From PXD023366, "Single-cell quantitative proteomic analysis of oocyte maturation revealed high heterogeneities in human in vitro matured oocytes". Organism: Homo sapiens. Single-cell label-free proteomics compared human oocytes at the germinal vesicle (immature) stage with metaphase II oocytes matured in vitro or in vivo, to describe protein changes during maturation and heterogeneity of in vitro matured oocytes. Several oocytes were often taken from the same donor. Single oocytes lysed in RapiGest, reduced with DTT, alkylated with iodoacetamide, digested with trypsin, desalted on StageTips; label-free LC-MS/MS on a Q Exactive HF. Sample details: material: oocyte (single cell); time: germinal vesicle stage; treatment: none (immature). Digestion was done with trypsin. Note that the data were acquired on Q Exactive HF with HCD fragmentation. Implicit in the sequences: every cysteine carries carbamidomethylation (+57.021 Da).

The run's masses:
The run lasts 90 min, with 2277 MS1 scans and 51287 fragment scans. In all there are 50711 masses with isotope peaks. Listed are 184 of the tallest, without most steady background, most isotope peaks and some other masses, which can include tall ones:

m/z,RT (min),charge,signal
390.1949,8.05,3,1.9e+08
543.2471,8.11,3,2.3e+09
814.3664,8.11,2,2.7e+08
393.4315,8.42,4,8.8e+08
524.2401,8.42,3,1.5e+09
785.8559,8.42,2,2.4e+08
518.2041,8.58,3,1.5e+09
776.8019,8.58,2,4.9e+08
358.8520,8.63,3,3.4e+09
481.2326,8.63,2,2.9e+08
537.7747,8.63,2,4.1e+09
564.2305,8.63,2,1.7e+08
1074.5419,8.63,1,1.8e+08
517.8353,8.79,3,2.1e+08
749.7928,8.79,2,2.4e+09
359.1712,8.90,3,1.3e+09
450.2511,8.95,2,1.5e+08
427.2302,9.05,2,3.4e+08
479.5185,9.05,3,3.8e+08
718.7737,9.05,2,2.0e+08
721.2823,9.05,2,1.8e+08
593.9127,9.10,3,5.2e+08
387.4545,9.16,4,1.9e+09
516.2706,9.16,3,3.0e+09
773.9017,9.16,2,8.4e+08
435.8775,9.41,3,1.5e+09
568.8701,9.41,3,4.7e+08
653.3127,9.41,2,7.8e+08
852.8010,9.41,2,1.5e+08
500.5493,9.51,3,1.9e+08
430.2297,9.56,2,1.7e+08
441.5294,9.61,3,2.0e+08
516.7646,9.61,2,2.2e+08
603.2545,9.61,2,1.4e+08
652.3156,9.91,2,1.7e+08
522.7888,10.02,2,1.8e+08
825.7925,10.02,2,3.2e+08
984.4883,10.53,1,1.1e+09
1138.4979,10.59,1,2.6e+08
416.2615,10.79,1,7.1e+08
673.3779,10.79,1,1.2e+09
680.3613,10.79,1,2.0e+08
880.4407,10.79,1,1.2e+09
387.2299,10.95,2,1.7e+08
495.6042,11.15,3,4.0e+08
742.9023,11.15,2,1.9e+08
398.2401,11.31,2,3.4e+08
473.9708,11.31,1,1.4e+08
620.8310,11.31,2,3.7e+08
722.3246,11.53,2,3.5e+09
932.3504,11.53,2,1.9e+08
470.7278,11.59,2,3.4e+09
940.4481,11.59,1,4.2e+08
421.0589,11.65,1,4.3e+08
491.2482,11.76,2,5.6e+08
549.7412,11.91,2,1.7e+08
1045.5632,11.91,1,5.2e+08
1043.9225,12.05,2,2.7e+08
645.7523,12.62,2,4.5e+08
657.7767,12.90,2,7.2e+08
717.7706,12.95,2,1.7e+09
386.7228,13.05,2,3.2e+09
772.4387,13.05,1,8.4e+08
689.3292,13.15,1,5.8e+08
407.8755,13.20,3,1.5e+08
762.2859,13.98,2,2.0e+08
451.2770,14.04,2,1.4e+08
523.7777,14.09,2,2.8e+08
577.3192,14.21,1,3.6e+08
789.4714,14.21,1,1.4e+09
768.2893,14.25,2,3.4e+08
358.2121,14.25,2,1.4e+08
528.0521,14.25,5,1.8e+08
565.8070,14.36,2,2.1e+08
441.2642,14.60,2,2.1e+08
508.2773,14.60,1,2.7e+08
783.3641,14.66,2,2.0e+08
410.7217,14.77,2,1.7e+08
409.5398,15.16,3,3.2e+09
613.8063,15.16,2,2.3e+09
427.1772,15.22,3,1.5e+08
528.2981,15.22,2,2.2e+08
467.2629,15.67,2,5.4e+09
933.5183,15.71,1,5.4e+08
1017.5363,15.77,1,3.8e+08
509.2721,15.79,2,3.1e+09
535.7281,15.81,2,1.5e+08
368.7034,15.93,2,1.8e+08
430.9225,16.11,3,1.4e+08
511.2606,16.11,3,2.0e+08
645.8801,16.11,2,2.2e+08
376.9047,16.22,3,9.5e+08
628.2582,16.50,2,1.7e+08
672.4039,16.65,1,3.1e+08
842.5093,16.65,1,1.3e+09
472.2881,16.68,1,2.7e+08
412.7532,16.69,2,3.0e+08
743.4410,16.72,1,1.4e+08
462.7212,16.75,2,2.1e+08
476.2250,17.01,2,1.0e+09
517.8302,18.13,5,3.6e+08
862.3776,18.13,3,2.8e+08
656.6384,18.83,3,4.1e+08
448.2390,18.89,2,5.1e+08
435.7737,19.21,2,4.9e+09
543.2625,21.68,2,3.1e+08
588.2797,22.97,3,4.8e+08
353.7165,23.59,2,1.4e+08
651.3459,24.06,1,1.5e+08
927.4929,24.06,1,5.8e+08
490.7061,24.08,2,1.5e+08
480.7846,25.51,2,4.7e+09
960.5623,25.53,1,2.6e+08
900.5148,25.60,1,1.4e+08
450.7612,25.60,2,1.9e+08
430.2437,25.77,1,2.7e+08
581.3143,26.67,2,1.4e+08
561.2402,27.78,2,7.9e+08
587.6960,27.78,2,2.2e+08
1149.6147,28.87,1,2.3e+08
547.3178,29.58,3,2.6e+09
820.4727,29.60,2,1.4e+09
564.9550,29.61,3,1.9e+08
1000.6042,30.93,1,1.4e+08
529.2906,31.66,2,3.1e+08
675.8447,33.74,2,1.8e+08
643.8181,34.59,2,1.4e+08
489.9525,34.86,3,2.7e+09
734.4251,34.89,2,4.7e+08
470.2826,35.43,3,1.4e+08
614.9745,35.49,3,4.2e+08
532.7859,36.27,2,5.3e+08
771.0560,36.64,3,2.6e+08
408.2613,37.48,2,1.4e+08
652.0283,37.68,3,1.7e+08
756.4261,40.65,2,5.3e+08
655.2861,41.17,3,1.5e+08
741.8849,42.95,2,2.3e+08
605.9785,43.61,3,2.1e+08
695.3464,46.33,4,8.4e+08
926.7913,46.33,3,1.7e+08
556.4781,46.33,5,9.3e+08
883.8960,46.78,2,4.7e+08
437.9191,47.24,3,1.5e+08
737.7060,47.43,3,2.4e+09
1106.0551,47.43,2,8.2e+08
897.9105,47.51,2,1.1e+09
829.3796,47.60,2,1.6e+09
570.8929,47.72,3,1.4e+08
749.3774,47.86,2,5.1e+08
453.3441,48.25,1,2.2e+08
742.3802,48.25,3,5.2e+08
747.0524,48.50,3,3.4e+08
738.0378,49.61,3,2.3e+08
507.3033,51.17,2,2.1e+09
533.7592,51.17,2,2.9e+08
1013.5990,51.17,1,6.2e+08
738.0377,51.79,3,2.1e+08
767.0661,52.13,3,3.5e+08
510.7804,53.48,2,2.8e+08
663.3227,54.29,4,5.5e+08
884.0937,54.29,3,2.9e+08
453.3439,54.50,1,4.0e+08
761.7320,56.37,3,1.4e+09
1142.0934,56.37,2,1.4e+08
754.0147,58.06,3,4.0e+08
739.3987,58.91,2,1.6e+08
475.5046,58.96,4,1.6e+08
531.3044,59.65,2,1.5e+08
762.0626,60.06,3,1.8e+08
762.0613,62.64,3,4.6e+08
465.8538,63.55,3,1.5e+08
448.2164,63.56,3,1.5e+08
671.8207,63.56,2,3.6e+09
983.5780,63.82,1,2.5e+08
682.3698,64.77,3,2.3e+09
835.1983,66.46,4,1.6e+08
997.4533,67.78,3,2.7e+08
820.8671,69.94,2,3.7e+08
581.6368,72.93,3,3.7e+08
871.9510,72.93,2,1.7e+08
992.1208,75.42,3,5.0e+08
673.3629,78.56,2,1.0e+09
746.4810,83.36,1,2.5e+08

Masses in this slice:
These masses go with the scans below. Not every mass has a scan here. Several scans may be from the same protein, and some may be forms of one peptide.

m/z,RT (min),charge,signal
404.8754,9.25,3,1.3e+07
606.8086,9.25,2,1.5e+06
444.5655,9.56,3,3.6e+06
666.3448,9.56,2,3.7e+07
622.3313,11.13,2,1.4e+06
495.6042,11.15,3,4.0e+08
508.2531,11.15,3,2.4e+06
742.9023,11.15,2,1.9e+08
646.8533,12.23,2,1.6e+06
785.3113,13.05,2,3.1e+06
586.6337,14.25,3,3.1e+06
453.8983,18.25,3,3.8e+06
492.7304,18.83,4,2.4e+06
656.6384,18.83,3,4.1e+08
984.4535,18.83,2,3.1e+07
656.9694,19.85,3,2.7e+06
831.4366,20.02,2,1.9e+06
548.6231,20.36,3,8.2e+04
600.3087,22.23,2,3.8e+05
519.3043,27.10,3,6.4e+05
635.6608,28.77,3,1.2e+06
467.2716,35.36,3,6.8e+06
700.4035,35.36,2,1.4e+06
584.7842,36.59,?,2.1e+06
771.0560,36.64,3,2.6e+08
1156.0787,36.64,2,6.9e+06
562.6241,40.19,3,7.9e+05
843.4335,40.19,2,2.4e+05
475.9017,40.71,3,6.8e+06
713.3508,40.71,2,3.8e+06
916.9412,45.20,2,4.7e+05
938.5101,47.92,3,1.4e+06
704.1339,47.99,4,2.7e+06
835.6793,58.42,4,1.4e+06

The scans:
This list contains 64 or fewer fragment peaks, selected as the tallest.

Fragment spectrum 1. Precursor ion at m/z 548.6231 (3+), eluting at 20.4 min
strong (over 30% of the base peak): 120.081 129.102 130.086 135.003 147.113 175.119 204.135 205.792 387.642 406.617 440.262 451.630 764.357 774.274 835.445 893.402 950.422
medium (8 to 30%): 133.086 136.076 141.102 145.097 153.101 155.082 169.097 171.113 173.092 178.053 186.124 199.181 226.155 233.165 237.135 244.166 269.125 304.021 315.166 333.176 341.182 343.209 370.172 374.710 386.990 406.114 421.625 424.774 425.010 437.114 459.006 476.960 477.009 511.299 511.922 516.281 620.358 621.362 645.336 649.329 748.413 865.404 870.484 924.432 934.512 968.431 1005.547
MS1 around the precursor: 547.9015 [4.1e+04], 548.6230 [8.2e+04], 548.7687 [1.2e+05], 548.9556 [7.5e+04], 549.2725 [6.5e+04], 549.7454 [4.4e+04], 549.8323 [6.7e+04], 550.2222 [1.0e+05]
ID: TPGNPATAVSGT[-18.0106]PAPPAR
Reliability: likely
Runners-up: TPGNPATAVS[-18.0106]GTPAPPAR [long shot]
The site of the modification is ambiguous.
Matched peaks for the leading candidate: 171.113 is a2, 175.119 is y1, 343.209 is y3, 370.172 is b4, 374.710 is y8²⁺, 440.262 is y4, 511.299 is y5, 748.413 is y8, 835.445 is y9, 934.512 is y10, 1005.547 is y11

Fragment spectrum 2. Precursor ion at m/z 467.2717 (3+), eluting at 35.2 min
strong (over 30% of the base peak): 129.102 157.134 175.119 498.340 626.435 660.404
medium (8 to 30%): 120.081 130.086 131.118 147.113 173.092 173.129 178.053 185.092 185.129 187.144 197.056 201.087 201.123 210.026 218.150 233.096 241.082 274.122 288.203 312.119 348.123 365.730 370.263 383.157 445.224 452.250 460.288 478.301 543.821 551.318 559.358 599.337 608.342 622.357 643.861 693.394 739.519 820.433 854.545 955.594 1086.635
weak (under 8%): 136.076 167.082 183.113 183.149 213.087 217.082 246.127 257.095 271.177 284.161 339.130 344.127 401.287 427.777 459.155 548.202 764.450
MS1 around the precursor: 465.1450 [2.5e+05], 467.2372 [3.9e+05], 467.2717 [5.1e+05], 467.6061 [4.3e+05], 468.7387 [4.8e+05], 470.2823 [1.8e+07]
ID: IAEMTDIKPILR
Reliability: near certain
Runners-up: none
Matched peaks: 157.134 is a2, 173.092 is internal-AE-CO, 175.119 is y1, 185.129 is b2, 201.087 is internal-AE, 217.082 is internal-TD, 233.096 is internal-MT, 271.177 is y2-NH3, 288.203 is y2, 348.123 is internal-MTD, 370.263 is y6²⁺, 401.287 is y3, 427.777 is y7²⁺, 478.301 is y8²⁺, 498.340 is y4, 543.821 is y9²⁺, 599.337 is y10-H2O²⁺, 608.342 is y10²⁺, 626.435 is y5, 643.861 is y11²⁺, 739.519 is y6, 854.545 is y7, 955.594 is y8, 1086.635 is y9

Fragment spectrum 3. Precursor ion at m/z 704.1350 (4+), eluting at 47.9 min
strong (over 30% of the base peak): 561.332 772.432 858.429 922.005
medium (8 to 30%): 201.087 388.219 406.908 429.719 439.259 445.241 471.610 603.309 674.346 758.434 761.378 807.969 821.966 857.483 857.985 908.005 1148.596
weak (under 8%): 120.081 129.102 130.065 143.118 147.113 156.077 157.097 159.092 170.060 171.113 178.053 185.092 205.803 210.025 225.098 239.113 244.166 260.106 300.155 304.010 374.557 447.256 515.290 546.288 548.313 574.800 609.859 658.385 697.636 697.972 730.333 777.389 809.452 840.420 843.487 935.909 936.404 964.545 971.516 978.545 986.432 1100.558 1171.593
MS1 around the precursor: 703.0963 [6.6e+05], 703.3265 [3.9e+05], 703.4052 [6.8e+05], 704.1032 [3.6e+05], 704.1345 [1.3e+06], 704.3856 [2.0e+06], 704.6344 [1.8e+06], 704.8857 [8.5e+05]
ID: RFIPRPPSVAPPPMVAEIPSAGTGPGSK
Reliability: near certain
Runners-up: none
Matched peaks: 120.081 is imm(F), 129.102 is y1-H2O, 143.118 is internal-VA-CO, 147.113 is y1, 157.097 is internal-PS-CO, 171.113 is internal-VA, 185.092 is internal-PS, 201.087 is internal-AE, 300.155 is internal-VAE, 374.557 is b10³⁺, 388.219 is y4, 406.908 is b11³⁺, 429.719 is y10²⁺, 439.259 is b12³⁺, 445.241 is y5, 471.610 is b13³⁺, 515.290 is b14³⁺, 546.288 is y6, 548.313 is b15³⁺, 561.332 is b10²⁺, 603.309 is y7, 609.859 is b11²⁺, 658.385 is b12²⁺, 674.346 is y8, 761.378 is y9, 772.432 is b14²⁺, 821.966 is b15²⁺, 840.420 is y10-H2O, 857.483 is b16²⁺, 857.985 is b16²⁺ isotope, 858.429 is y10, 922.005 is b17²⁺, 971.516 is y11, 978.545 is b18²⁺, 1100.558 is y12, 1171.593 is y13

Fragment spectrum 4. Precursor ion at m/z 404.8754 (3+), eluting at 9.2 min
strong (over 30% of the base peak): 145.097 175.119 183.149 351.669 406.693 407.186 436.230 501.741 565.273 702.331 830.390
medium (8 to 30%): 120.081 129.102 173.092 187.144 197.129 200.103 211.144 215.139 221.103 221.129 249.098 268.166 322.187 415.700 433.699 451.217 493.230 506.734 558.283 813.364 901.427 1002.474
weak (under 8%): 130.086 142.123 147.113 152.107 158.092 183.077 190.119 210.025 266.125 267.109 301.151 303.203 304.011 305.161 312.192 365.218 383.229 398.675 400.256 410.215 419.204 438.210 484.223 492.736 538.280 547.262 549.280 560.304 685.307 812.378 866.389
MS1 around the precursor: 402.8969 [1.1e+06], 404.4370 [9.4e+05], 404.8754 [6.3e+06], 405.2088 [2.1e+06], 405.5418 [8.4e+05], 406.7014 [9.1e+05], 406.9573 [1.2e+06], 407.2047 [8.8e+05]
ID: PLTAQHENFR
Reliability: near certain
Runners-up: none
Matched peaks: 120.081 is imm(F), 145.097 is internal-TA-CO, 158.092 is y1-NH3, 173.092 is internal-TA, 175.119 is y1, 183.149 is a2, 187.144 is internal-LT-CO, 197.129 is internal-LT-H2O, 200.103 is internal-AQ, 211.144 is b2, 215.139 is internal-LT, 249.098 is internal-HE-H2O, 266.125 is internal-QH, 267.109 is internal-HE, 301.151 is internal-TAQ, 305.161 is y2-NH3, 312.192 is b3, 322.187 is y2, 351.669 is y5²⁺, 365.218 is b4-H2O, 383.229 is b4, 406.693 is y6-H2O²⁺, 407.186 is y6-NH3²⁺, 415.700 is y6²⁺, 419.204 is y3-NH3, 436.230 is y3, 438.210 is internal-TAQH, 451.217 is y7²⁺, 492.736 is y8-H2O²⁺, 493.230 is y8-NH3²⁺, 501.741 is y8²⁺, 547.262 is y4-H2O, 549.280 is y9-H2O²⁺, 558.283 is y9²⁺, 565.273 is y4, 685.307 is y5-NH3, 702.331 is y5, 812.378 is y6-H2O, 813.364 is y6-NH3, 830.390 is y6, 901.427 is y7, 1002.474 is y8

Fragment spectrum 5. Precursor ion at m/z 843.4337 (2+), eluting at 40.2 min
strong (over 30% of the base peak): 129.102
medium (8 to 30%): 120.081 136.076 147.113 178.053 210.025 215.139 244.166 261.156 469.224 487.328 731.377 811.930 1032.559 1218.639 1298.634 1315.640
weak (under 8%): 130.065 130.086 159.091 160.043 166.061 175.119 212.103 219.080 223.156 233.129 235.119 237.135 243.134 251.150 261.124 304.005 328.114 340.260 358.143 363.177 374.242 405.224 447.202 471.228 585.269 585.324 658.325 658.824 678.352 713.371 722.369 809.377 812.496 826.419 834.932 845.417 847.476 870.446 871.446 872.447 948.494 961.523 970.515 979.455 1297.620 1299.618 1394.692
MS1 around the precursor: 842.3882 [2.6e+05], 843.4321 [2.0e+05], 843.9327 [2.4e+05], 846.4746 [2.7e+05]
ID: Q[+0.9840]LKPMEINPEMLNK
Reliability: near certain
Runners-up: none
Matched peaks: 129.102 is y1-H2O, 130.086 is y1-NH3, 147.113 is y1, 215.139 is a2, 243.134 is b2, 261.156 is y2, 358.143 is internal-PME, 374.242 is y3, 471.228 is internal-PMEI, 585.269 is internal-PMEIN, 658.325 is y11²⁺, 658.824 is y11²⁺ isotope, 722.369 is y12²⁺, 731.377 is y6, 845.417 is y7, 1297.620 is y11-H2O, 1315.640 is y11

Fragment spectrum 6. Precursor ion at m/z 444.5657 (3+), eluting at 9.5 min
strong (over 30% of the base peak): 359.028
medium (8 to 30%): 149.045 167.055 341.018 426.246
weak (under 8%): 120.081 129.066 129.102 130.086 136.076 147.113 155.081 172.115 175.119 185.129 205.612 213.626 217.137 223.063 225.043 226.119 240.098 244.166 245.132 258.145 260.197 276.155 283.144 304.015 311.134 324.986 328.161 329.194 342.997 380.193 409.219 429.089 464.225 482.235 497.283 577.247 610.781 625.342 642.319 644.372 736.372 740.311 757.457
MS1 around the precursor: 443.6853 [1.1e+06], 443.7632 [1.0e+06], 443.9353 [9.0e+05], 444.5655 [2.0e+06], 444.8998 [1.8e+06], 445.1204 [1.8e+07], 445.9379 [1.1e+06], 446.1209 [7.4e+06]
ID: QQAPGPQQAPGPR
Reliability: very likely
Runners-up: none
Matched peaks: 175.119 is y1, 213.626 is y4²⁺, 240.098 is b2-NH3, 311.134 is b3-NH3, 328.161 is b3, 329.194 is y3, 409.219 is y4-NH3, 426.246 is y4, 464.225 is b5-H2O, 482.235 is b5, 497.283 is y5, 625.342 is y6, 736.372 is y7-NH3

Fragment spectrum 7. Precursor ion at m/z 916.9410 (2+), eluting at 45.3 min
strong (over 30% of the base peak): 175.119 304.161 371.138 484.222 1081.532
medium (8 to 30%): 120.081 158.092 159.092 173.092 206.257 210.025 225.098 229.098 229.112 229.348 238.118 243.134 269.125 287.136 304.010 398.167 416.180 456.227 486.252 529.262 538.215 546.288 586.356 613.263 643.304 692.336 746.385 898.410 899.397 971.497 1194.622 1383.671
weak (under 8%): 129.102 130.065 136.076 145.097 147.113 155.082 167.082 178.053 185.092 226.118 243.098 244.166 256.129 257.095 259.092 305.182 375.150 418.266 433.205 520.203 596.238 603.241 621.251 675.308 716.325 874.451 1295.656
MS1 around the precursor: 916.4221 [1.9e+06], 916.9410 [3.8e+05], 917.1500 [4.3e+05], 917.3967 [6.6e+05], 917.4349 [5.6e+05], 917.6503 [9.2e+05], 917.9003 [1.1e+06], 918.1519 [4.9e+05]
ID: TASDYTLYPFSTQNPK
Reliability: very likely
Runners-up: none
Matched peaks: 120.081 is imm(F), 129.102 is y1-H2O, 136.076 is imm(Y), 145.097 is a2, 147.113 is y1, 155.082 is b2-H2O, 173.092 is b2, 244.166 is y2, 375.150 is b4, 520.203 is b5-H2O, 538.215 is b5, 621.251 is b6-H2O, 1081.532 is y9, 1194.622 is y10, 1295.656 is y11

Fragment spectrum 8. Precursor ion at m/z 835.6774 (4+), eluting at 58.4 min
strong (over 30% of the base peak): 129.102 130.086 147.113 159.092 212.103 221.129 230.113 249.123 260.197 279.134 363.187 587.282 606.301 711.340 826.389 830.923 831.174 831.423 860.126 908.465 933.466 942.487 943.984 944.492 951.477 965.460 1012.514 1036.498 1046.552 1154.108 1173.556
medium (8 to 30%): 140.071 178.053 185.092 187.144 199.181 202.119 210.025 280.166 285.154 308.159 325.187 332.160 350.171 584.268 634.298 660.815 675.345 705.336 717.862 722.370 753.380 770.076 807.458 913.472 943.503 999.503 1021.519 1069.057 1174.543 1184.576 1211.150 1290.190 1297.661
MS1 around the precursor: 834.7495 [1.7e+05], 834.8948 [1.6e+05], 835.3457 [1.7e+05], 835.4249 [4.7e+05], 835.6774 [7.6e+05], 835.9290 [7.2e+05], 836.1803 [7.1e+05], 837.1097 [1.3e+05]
ID: unknown

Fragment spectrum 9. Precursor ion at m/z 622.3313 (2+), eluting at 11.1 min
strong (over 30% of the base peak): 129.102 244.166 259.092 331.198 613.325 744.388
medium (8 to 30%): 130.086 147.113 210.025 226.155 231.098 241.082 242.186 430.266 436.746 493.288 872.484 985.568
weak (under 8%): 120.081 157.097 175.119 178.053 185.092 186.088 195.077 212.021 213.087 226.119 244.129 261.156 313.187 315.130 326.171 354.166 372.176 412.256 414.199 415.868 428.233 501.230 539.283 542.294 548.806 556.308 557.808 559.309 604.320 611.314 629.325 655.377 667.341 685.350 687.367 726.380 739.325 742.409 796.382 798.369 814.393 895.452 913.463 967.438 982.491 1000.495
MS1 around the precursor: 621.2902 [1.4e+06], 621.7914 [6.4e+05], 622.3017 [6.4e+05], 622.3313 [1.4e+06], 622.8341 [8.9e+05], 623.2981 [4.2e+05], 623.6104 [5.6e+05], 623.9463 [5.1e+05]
ID: EELKGQEVSPK
Reliability: near certain
Runners-up: none
Matched peaks: 129.102 is y1-H2O, 130.086 is y1-NH3, 147.113 is y1, 157.097 is internal-SP-CO, 185.092 is internal-SP, 186.088 is internal-GQ, 226.155 is y2-H2O, 231.098 is a2, 241.082 is b2-H2O, 242.186 is internal-LK, 244.166 is y2, 259.092 is b2, 313.187 is y3-H2O, 315.130 is internal-GQE, 331.198 is y3, 354.166 is b3-H2O, 372.176 is b3, 412.256 is y4-H2O, 414.199 is internal-GQEV, 428.233 is y8-NH3²⁺, 430.266 is y4, 436.746 is y8²⁺, 493.288 is y9²⁺, 539.283 is b5-H2O, 548.806 is y10-H2O²⁺, 557.808 is y10²⁺, 559.309 is y5, 613.325 is parent-H2O²⁺, 667.341 is b6-H2O, 685.350 is b6, 687.367 is y6, 726.380 is y7-H2O, 744.388 is y7, 796.382 is b7-H2O, 814.393 is b7, 872.484 is y8, 895.452 is b8-H2O, 913.463 is b8, 982.491 is b9-H2O, 985.568 is y9, 1000.495 is b9

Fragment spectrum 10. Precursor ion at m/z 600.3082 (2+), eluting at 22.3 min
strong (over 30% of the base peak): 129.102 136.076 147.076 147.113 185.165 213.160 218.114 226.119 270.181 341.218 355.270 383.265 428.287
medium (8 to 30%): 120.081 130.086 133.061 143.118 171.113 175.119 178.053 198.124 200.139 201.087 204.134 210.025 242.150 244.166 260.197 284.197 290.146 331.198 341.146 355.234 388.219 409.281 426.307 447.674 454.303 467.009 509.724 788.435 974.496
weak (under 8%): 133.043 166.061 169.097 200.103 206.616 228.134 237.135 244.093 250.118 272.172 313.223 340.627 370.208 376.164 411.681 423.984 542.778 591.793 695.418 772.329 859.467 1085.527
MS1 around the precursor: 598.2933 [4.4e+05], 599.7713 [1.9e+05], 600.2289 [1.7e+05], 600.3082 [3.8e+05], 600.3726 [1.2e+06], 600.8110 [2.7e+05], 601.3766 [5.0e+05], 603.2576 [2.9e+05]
ID: PQDASCLPALK
Reliability: near certain
Runners-up: none
Matched peaks: 129.102 is y1-H2O, 130.086 is y1-NH3, 133.043 is imm(C(cam)), 147.113 is y1, 198.124 is a2, 226.119 is b2, 260.197 is y2, 313.223 is y3-H2O, 341.146 is b3, 428.287 is y4, 542.778 is y10-H2O²⁺, 591.793 is parent-NH3²⁺, 772.329 is b7, 788.435 is y7, 859.467 is y8, 974.496 is y9, 1085.527 is y10-NH3

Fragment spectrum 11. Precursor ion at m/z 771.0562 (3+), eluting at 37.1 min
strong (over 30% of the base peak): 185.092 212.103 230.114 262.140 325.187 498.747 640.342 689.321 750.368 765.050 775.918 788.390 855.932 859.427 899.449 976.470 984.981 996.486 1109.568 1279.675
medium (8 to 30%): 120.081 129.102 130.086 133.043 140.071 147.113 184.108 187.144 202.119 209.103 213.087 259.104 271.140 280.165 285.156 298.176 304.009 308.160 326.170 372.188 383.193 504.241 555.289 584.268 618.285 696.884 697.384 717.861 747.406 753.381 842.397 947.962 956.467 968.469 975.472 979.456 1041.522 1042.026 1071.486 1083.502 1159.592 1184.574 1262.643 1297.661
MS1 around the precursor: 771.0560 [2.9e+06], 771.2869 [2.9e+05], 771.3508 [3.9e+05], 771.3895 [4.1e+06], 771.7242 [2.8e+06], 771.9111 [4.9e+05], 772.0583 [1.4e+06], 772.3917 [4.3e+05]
ID: QTIGNSCGTIGLIHAVANNQDK
Reliability: near certain
Runners-up: none
Matched peaks: 129.102 is y1-H2O, 130.086 is y1-NH3, 133.043 is imm(C(cam)), 147.113 is y1, 202.119 is a2, 209.103 is internal-HA, 212.103 is b2-H2O, 213.087 is b2-NH3, 230.114 is b2, 259.104 is internal-GNS, 262.140 is y2, 285.156 is internal-IGN, 325.187 is b3-H2O, 326.170 is b3-NH3, 372.188 is y3-H2O, 383.193 is b4-NH3, 498.747 is y9²⁺, 504.241 is y4, 555.289 is y10²⁺, 584.268 is b6-NH3, 618.285 is y5, 640.342 is y12²⁺, 689.321 is y6, 696.884 is y13²⁺, 697.384 is y13²⁺ isotope, 717.861 is b14-H2O²⁺, 747.406 is y14²⁺, 753.381 is b15-H2O²⁺, 765.050 is parent-H2O³⁺, 775.918 is y15²⁺, 788.390 is y7, 842.397 is y8-NH3, 855.932 is y16²⁺, 859.427 is y8, 899.449 is y17²⁺, 947.962 is y18-NH3²⁺, 956.467 is y18²⁺, 976.470 is y19-NH3²⁺, 979.456 is y9-NH3, 984.981 is y19²⁺, 996.486 is y9, 1041.522 is y20²⁺, 1042.026 is y20²⁺ isotope, 1071.486 is b11-H2O, 1109.568 is y10, 1184.574 is b12-H2O, 1262.643 is y12-NH3, 1279.675 is y12, 1297.661 is b13-H2O

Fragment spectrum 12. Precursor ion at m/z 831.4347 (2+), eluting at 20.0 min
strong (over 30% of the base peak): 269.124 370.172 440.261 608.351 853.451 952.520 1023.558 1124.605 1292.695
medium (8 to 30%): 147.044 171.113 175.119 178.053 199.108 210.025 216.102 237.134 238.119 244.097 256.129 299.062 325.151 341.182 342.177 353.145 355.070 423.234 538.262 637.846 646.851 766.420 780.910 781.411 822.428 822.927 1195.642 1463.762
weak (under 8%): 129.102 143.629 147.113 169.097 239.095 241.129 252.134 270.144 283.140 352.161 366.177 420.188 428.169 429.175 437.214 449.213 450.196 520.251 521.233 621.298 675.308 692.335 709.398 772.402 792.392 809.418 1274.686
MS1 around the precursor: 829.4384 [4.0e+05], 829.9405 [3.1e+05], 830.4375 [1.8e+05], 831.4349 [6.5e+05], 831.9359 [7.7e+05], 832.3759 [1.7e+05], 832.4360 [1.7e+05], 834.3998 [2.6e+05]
ID: TPGNPATAVSGTPAPPAR
Reliability: near certain
Runners-up: none
Matched peaks: 169.097 is internal-PA, 171.113 is a2, 175.119 is y1, 199.108 is b2, 238.119 is b3-H2O, 252.134 is internal-PAT-H2O, 256.129 is b3, 269.124 is internal-PGN, 270.144 is internal-PAT, 283.140 is internal-NPA, 341.182 is internal-PATA, 342.177 is a4, 352.161 is b4-H2O, 353.145 is b4-NH3, 366.177 is internal-PGNP, 370.172 is b4, 423.234 is y4-NH3, 437.214 is internal-PGNPA, 440.261 is y4, 449.213 is b5-H2O, 450.196 is b5-NH3, 520.251 is b6-H2O, 521.233 is b6-NH3, 538.262 is b6, 608.351 is y6, 621.298 is b7-H2O, 637.846 is y14-H2O²⁺, 646.851 is y14²⁺, 692.335 is b8-H2O, 709.398 is y7, 766.420 is y8, 772.402 is y17-NH3²⁺, 780.910 is y17²⁺, 781.411 is y17²⁺ isotope, 792.392 is b9-NH3, 809.418 is b9, 822.428 is parent-H2O²⁺, 822.927 is parent-NH3²⁺, 853.451 is y9, 952.520 is y10, 1023.558 is y11, 1124.605 is y12, 1195.642 is y13, 1274.686 is y14-H2O, 1292.695 is y14, 1463.762 is y16

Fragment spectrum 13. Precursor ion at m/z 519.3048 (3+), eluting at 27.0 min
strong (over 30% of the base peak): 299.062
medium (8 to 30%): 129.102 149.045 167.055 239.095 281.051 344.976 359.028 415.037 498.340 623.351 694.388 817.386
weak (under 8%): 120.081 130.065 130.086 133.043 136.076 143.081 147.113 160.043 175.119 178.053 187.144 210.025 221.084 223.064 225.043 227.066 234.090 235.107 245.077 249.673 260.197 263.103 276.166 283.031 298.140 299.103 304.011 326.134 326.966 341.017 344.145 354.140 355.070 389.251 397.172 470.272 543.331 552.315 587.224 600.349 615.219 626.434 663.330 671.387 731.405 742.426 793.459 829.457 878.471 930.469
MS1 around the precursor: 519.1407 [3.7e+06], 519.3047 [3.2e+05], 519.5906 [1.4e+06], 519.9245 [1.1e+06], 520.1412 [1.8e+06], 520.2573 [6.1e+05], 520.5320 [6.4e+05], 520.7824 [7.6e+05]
Against scan 2, the neutral mass is about 156.10 Da heavier. Shared peaks include that scan's y1, y4 and y5.
ID: RIAEMTDIKPILR
Reliability: very likely
Runners-up: none
Matched peaks: 175.119 is y1, 249.673 is y4²⁺, 470.272 is b4, 498.340 is y4, 626.434 is y5, 817.386 is b7, 930.469 is b8
Apparently also in the isolation window: EDVAAYITR/2 at m/z 519.27, with 245.077 is b2, 276.166 is y2, 344.145 is b3, 389.251 is y3, 552.315 is y4, 623.351 is y5, 694.388 is y6, 793.459 is y7

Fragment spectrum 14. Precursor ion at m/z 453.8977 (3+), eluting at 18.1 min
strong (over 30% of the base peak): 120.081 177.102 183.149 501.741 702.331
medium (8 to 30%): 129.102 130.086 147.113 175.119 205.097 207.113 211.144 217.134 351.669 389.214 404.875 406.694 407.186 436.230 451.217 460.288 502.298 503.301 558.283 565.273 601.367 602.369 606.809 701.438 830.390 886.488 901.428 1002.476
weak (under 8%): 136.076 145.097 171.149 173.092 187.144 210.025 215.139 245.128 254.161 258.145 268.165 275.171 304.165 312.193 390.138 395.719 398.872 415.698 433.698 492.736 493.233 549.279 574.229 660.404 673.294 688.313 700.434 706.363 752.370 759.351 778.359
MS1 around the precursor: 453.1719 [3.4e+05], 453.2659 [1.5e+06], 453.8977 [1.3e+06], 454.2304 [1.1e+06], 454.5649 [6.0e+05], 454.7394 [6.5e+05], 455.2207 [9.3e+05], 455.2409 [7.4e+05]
Against scan 4, this peptide measures about 147.07 Da heavier. The peaks in common include that scan's y5²⁺, y6, y6²⁺, y7, y7²⁺, y8, y8²⁺ and y9²⁺.
ID: FPLTAQHENFR
Reliability: near certain
Runners-up: none
Matched peaks: 120.081 is imm(F), 145.097 is internal-TA-CO, 173.092 is internal-TA, 175.119 is y1, 183.149 is internal-PL-CO, 187.144 is internal-LT-CO, 211.144 is internal-PL, 215.139 is internal-LT, 217.134 is a2, 245.128 is b2, 312.193 is internal-PLT, 351.669 is y5²⁺, 404.875 is y10³⁺, 406.694 is y6-H2O²⁺, 407.186 is y6-NH3²⁺, 415.698 is y6²⁺, 436.230 is y3, 451.217 is y7²⁺, 492.736 is y8-H2O²⁺, 493.233 is y8-NH3²⁺, 501.741 is y8²⁺, 549.279 is y9-H2O²⁺, 558.283 is y9²⁺, 565.273 is y4, 606.809 is y10²⁺, 702.331 is y5, 830.390 is y6, 901.428 is y7, 1002.476 is y8

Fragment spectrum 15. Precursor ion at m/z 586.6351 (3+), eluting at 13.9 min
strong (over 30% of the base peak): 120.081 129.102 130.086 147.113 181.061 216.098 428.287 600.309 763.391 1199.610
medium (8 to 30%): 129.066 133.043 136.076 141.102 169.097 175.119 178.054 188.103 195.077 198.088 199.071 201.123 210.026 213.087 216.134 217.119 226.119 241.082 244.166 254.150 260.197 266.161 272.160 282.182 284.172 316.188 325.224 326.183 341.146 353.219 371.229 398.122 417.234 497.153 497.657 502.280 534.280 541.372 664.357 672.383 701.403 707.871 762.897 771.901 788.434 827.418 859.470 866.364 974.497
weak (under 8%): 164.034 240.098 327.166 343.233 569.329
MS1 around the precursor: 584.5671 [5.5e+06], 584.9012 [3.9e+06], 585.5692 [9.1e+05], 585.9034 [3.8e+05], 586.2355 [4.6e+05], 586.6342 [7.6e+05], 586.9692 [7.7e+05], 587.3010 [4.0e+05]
Relative to scan 10, this peptide measures about 558.28 Da heavier. Recurring here: that scan's y1, y2, y4, y7, y8 and y9.
ID: SQQSKPQDASCLPALK
Reliability: near certain
Runners-up: none
Matched peaks: 129.102 is y1-H2O, 130.086 is y1-NH3, 133.043 is imm(C(cam)), 141.102 is internal-PA-CO, 147.113 is y1, 169.097 is internal-PA, 188.103 is a2, 198.088 is b2-H2O, 199.071 is b2-NH3, 216.098 is b2, 216.134 is internal-SK, 226.119 is internal-PQ, 260.197 is y2, 282.182 is internal-LPA, 341.146 is internal-PQD, 428.287 is y4, 541.372 is y5, 600.309 is y11²⁺, 664.357 is y12²⁺, 701.403 is y6, 707.871 is y13²⁺, 762.897 is y14-H2O²⁺, 763.391 is y14-NH3²⁺, 771.901 is y14²⁺, 788.434 is y7, 827.418 is y15-NH3²⁺, 859.470 is y8, 974.497 is y9, 1199.610 is y11

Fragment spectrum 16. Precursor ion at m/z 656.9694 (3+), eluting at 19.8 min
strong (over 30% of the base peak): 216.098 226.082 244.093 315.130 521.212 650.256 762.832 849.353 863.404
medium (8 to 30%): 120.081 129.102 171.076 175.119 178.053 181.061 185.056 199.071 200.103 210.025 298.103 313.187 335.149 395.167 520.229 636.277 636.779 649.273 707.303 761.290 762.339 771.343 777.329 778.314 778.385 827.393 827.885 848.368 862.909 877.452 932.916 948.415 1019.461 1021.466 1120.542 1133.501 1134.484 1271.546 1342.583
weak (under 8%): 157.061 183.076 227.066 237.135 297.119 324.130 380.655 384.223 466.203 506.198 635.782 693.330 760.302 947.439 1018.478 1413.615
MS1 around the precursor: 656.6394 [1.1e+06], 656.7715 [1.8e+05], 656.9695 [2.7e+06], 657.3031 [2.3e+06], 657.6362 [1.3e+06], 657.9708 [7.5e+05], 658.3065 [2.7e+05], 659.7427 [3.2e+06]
ID: NEAIQAAHDAVAQEGQ[+0.9840]CR
Reliability: very likely
Runners-up: NEAIQAAHDAVAQ[+0.9840]EGQCR [long shot]
The site of the modification is ambiguous.
Matched peaks for the leading candidate: 175.119 is y1, 200.103 is internal-QA, 216.098 is a2, 226.082 is b2-H2O, 227.066 is b2-NH3, 244.093 is b2, 297.119 is b3-H2O, 298.103 is b3-NH3, 313.187 is internal-AIQ, 315.130 is b3, 324.130 is internal-AHD, 335.149 is y2, 380.655 is y6-H2O²⁺, 384.223 is internal-AIQA, 395.167 is internal-AAHD, 466.203 is y8-NH3²⁺, 521.212 is y4, 636.277 is y11²⁺, 636.779 is y11²⁺ isotope, 650.256 is y5, 707.303 is y13²⁺, 760.302 is y6-H2O, 761.290 is y6-NH3, 762.339 is y14-H2O²⁺, 762.832 is y14-NH3²⁺, 771.343 is y14²⁺, 778.314 is y6, 827.885 is y15²⁺, 849.353 is y7, 863.404 is y16²⁺, 948.415 is y8, 1019.461 is y9, 1021.466 is b10, 1120.542 is b11, 1134.484 is y10, 1271.546 is y11, 1342.583 is y12, 1413.615 is y13

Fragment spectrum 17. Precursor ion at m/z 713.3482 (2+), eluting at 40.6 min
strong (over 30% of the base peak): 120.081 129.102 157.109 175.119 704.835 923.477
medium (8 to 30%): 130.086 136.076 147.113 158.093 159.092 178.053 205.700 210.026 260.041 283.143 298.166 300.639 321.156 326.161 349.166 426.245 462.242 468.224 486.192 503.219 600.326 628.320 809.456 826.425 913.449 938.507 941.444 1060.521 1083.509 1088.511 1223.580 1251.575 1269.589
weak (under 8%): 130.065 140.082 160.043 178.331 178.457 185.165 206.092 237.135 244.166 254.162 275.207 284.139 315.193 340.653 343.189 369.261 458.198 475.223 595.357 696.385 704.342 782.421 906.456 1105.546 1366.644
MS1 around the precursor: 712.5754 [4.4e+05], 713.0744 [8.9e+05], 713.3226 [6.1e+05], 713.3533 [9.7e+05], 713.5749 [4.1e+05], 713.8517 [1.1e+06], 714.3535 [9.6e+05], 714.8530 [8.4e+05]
ID: RWCPPPFFYR
Reliability: near certain
Runners-up: none
Matched peaks: 120.081 is imm(F), 136.076 is imm(Y), 157.109 is y1-H2O, 158.093 is y1-NH3, 159.092 is imm(W), 175.119 is y1, 315.193 is a2, 321.156 is y2-NH3, 326.161 is b2-NH3, 340.653 is b5-NH3²⁺, 343.189 is b2, 349.166 is b5²⁺, 462.242 is y7²⁺, 468.224 is y3-NH3, 475.223 is a3, 486.192 is b3-NH3, 503.219 is b3, 704.342 is parent-H2O²⁺, 704.835 is parent-NH3²⁺, 826.425 is y6, 906.456 is y7-NH3, 913.449 is a7, 923.477 is y7, 941.444 is b7, 1060.521 is a8, 1083.509 is y8, 1088.511 is b8, 1223.580 is a9, 1251.575 is b9, 1269.589 is y9

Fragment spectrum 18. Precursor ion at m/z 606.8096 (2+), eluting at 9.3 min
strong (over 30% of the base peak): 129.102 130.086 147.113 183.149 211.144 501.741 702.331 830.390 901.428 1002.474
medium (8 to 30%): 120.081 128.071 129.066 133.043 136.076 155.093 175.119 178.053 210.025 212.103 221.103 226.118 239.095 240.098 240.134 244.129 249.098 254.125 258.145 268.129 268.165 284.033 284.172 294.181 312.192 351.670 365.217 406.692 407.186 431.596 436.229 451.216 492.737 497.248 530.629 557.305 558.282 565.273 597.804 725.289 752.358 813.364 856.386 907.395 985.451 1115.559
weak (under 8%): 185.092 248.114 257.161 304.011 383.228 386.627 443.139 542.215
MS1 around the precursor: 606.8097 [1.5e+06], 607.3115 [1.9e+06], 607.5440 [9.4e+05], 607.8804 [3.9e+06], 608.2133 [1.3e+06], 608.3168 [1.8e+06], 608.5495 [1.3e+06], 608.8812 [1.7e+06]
Same neutral mass as scan 4, at another charge and at about the same time. Shared peaks include scan 4's y5, y5²⁺, y6, y7, y7²⁺, y8, y8²⁺ and y9²⁺.
ID: PLTAQHENFR
Reliability: near certain
Runners-up: none
Matched peaks: 120.081 is imm(F), 175.119 is y1, 183.149 is a2, 211.144 is b2, 294.181 is b3-H2O, 312.192 is b3, 351.670 is y5²⁺, 365.217 is b4-H2O, 383.228 is b4, 406.692 is y6-H2O²⁺, 407.186 is y6-NH3²⁺, 436.229 is y3, 451.216 is y7²⁺, 492.737 is y8-H2O²⁺, 501.741 is y8²⁺, 558.282 is y9²⁺, 565.273 is y4, 597.804 is parent-H2O²⁺, 702.331 is y5, 813.364 is y6-NH3, 830.390 is y6, 901.428 is y7, 985.451 is y8-NH3, 1002.474 is y8, 1115.559 is y9

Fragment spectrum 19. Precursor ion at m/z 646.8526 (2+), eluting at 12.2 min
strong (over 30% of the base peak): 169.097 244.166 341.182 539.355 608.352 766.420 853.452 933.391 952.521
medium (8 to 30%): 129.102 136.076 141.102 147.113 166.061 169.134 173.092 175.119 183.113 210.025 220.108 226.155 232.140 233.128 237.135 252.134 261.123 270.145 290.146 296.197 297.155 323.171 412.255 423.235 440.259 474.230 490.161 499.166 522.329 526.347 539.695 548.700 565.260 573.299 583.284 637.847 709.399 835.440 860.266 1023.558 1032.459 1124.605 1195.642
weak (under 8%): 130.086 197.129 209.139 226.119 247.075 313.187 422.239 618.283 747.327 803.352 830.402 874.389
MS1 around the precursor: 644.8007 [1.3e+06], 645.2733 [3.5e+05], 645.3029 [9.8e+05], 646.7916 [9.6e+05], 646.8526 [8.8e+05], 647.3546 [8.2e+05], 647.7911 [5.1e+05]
Compared with scan 12, this peptide measures about 369.16 Da lighter. Shared peaks include that scan's y1, y6, y7, y8, y10, y11, y12 and y13. Moved by the same mass: scan 12's b6 to 169.097 (b2 here).
ID: PATAVSGTPAPPAR
Reliability: near certain
Runners-up: none
Matched peaks: 141.102 is a2, 169.097 is b2, 173.092 is internal-AT, 175.119 is y1, 252.134 is b3-H2O, 270.145 is b3, 313.187 is a4, 323.171 is b4-H2O, 341.182 is b4, 422.239 is b5-H2O, 423.235 is y4-NH3, 608.352 is y6, 637.847 is parent-H2O²⁺, 709.399 is y7, 766.420 is y8, 952.521 is y10, 1023.558 is y11, 1124.605 is y12, 1195.642 is y13

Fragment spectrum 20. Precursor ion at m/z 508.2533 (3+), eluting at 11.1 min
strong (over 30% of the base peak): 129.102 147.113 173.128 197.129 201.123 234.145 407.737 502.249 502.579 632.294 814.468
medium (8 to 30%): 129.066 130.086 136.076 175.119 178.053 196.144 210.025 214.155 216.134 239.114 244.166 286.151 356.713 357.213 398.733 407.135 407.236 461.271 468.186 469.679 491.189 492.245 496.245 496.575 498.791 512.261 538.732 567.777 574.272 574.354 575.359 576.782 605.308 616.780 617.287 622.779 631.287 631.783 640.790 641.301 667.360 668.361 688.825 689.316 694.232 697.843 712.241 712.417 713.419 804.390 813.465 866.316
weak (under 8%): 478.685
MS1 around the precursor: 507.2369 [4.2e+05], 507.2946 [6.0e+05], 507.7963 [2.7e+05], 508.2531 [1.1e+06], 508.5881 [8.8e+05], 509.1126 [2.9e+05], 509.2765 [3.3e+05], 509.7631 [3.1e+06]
ID: QIEELKGQEVSPK with a calcium ion in place of two protons (+37.947 Da); the site is not settled
Reliability: very likely
Runners-up: none
Matched peaks: 129.102 is y1-H2O, 130.086 is y1-NH3, 147.113 is y1, 214.155 is a2, 244.166 is y2, 502.249 is parent-H2O³⁺, 502.579 is parent-NH3³⁺, 512.261 is y9²⁺, 538.732 is b9-NH3²⁺, 567.777 is y10-H2O²⁺, 576.782 is y10²⁺, 631.287 is b11-H2O²⁺, 631.783 is b11-NH3²⁺, 632.294 is y11-H2O²⁺, 641.301 is y11²⁺, 688.825 is b12²⁺, 697.843 is y12²⁺

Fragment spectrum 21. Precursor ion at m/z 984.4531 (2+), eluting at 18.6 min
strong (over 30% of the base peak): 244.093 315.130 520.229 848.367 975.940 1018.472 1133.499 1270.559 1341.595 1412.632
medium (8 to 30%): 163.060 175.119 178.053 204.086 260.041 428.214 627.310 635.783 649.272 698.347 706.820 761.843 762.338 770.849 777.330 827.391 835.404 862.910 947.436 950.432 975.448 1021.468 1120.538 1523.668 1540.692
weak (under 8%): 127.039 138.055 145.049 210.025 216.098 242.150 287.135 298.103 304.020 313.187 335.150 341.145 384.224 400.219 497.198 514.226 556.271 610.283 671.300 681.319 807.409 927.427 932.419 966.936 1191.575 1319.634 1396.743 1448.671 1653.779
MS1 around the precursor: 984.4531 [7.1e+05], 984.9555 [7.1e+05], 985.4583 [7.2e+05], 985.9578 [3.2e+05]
Relative to scan 16, this peptide measures about 0.99 Da lighter. Shared peaks include that scan's b2, b3, b10, b11, y1 and y2. Moved by the same mass: scan 16's y4 to 520.229, y5 to 649.272, y6 to 777.330, y7 to 848.367, y8 to 947.436.
ID: NEAIQAAHDAVAQEGQCR
Reliability: near certain
Runners-up: none
Matched peaks: 175.119 is y1, 216.098 is a2, 242.150 is internal-IQ, 244.093 is b2, 287.135 is a3, 298.103 is b3-NH3, 313.187 is internal-AIQ, 315.130 is b3, 335.150 is y2, 384.224 is internal-AIQA, 400.219 is a4, 428.214 is b4, 520.229 is y4, 556.271 is b5, 610.283 is b6-NH3, 627.310 is b6, 635.783 is y11²⁺, 649.272 is y5, 671.300 is y12²⁺, 681.319 is b7-NH3, 698.347 is b7, 706.820 is y13²⁺, 761.843 is y14-H2O²⁺, 762.338 is y14-NH3²⁺, 770.849 is y14²⁺, 777.330 is y6, 807.409 is a8, 827.391 is y15²⁺, 835.404 is b8, 848.367 is y7, 862.910 is y16²⁺, 927.427 is y17²⁺, 932.419 is b9-H2O, 947.436 is y8, 950.432 is b9, 975.448 is parent-H2O²⁺, 975.940 is parent-NH3²⁺, 1018.472 is y9, 1021.468 is b10, 1120.538 is b11, 1133.499 is y10, 1191.575 is b12, 1270.559 is y11, 1319.634 is b13, 1341.595 is y12, 1412.632 is y13, 1448.671 is b14, 1523.668 is y14-NH3, 1540.692 is y14, 1653.779 is y15

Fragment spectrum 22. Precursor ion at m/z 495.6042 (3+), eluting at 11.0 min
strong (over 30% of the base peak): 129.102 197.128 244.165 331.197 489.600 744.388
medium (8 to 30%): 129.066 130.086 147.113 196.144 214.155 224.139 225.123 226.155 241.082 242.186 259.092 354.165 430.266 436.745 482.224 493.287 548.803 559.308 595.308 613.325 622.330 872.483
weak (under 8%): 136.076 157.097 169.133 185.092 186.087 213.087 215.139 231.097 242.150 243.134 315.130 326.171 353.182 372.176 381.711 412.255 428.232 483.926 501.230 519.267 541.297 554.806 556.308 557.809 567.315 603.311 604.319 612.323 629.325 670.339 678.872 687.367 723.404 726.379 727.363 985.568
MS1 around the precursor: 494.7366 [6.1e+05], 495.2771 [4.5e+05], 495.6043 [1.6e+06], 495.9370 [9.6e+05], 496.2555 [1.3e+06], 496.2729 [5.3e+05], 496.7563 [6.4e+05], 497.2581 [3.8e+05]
Against scan 20, the neutral mass is about 37.95 Da lighter. Recurring here: scan 20's y1 and y2. Shifted by that mass, divided by the ion's charge: scan 20's y9²⁺ to 493.287, y10²⁺ to 557.809, y11²⁺ to 622.330, y12²⁺ to 678.872.
ID: QIEELKGQEVSPK
Reliability: near certain
Runners-up: none
Matched peaks: 129.102 is y1-H2O, 130.086 is y1-NH3, 147.113 is y1, 157.097 is y3-H2O²⁺, 185.092 is internal-SP, 186.087 is internal-GQ, 214.155 is a2, 215.139 is internal-IE-CO, 224.139 is b2-H2O, 225.123 is b2-NH3, 226.155 is y2-H2O, 231.097 is internal-EE-CO, 241.082 is internal-EE-H2O, 242.150 is b2, 242.186 is internal-LK, 243.134 is internal-IE, 244.165 is y2, 259.092 is internal-EE, 315.130 is internal-GQE, 331.197 is y3, 353.182 is b3-H2O, 354.165 is b3-NH3, 372.176 is internal-IEE, 412.255 is y4-H2O, 428.232 is y8-NH3²⁺, 430.266 is y4, 436.745 is y8²⁺, 482.224 is b4-H2O, 489.600 is parent-H2O³⁺, 493.287 is y9²⁺, 519.267 is b9-H2O²⁺, 541.297 is y5-H2O, 548.803 is y10-H2O²⁺, 557.809 is y10²⁺, 559.308 is y5, 595.308 is b5-H2O, 612.323 is b11-H2O²⁺, 613.325 is b5, 622.330 is y11²⁺, 670.339 is y6-NH3, 678.872 is y12²⁺, 687.367 is y6, 723.404 is b6-H2O, 726.379 is y7-H2O, 727.363 is y7-NH3, 744.388 is y7, 872.483 is y8, 985.568 is y9

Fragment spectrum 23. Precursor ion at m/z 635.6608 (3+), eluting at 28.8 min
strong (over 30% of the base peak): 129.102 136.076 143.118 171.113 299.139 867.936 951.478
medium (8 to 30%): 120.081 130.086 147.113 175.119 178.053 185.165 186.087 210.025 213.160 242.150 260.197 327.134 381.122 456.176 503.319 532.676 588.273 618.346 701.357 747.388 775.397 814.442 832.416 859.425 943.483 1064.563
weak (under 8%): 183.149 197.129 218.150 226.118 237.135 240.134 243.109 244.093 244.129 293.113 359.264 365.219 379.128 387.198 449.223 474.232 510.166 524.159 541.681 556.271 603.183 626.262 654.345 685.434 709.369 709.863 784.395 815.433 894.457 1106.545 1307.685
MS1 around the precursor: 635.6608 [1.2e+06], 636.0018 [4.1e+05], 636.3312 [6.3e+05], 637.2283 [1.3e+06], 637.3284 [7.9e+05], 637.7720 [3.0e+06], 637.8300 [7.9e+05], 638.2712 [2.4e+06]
ID: AVANNQDKLGFEDGSVLK
Reliability: near certain
Runners-up: none
Matched peaks: 120.081 is imm(F), 129.102 is y1-H2O, 130.086 is y1-NH3, 143.118 is a2, 147.113 is y1, 171.113 is b2, 185.165 is internal-VL-CO, 186.087 is internal-AN, 213.160 is internal-VL, 242.150 is b3, 243.109 is internal-NQ, 244.093 is internal-QD, 244.129 is internal-DK, 260.197 is y2, 359.264 is y3, 503.319 is y5, 618.346 is y6, 654.345 is y12²⁺, 709.369 is y13-H2O²⁺, 709.863 is y13-NH3²⁺, 747.388 is y7, 775.397 is y14²⁺, 832.416 is y15²⁺, 859.425 is y16-NH3²⁺, 867.936 is y16²⁺, 894.457 is y8, 951.478 is y9, 1064.563 is y10, 1307.685 is y12

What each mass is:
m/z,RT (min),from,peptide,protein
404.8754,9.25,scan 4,PLTAQHENFR,UCHL1
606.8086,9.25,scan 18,PLTAQHENFR,UCHL1
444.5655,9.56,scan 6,QQAPGPQQAPGPR,YBX2
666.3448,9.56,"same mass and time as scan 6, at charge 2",QQAPGPQQAPGPR,YBX2
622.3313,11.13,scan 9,EELKGQEVSPK,UCHL1
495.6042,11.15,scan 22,QIEELKGQEVSPK,UCHL1
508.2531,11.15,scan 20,"QIEELKGQEVSPK plus a calcium ion in place of two protons (+37.947 Da), site not determined",UCHL1
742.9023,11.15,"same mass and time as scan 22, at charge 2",QIEELKGQEVSPK,UCHL1
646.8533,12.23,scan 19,PATAVSGTPAPPAR,YBX2
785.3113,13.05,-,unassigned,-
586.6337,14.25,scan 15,SQQSKPQDASCLPALK,PITRM1
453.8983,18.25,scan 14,FPLTAQHENFR,UCHL1
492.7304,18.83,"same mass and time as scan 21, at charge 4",NEAIQAAHDAVAQEGQCR,UCHL1
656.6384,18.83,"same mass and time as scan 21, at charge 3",NEAIQAAHDAVAQEGQCR,UCHL1
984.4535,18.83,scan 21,NEAIQAAHDAVAQEGQCR,UCHL1
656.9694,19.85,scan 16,NEAIQAAHDAVAQEGQ[+0.9840]CR (site uncertain),UCHL1
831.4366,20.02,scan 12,TPGNPATAVSGTPAPPAR,YBX2
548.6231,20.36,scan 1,TPGNPATAVSGT[-18.0106]PAPPAR (site uncertain),YBX2
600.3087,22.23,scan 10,PQDASCLPALK,PITRM1
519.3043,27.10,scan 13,RIAEMTDIKPILR,PITRM1
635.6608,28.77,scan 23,AVANNQDKLGFEDGSVLK,UCHL1
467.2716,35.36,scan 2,IAEMTDIKPILR,PITRM1
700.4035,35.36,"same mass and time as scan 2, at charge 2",IAEMTDIKPILR,PITRM1
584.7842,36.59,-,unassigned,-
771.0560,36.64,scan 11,QTIGNSCGTIGLIHAVANNQDK,UCHL1
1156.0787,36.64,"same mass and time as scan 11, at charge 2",QTIGNSCGTIGLIHAVANNQDK,UCHL1
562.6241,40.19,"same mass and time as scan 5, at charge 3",Q[+0.9840]LKPMEINPEMLNK,UCHL1
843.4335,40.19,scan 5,Q[+0.9840]LKPMEINPEMLNK,UCHL1
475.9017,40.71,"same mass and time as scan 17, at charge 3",RWCPPPFFYR,YBX2
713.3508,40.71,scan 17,RWCPPPFFYR,YBX2
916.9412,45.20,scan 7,TASDYTLYPFSTQNPK,PITRM1
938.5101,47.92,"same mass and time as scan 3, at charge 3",RFIPRPPSVAPPPMVAEIPSAGTGPGSK,YBX2
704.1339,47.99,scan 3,RFIPRPPSVAPPPMVAEIPSAGTGPGSK,YBX2
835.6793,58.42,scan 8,unassigned,-

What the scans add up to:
- Scans 1, 3, 6, 12, 17 and 19: 5 peptides of Y-box-binding protein 2 (YBX2, Q9Y2T7). These scans cover residues 65-82, 182-209, 222-231 and 330-342 of its 364 residues.
- Scans 2, 7, 10, 13 and 15: 5 peptides of Presequence protease, mitochondrial (PITRM1, Q5JRX3). These scans cover residues 139-154, 546-561 and 751-763 of its 1037 residues.
- Scans 4, 5, 9, 11, 14, 16, 18, 20, 21, 22 and 23: 8 peptides of Ubiquitin carboxyl-terminal hydrolase isozyme L1 (UCHL1, P09936). These scans cover residues 2-15, 53-63, 66-78, 84-115 and 136-153 of its 223 residues.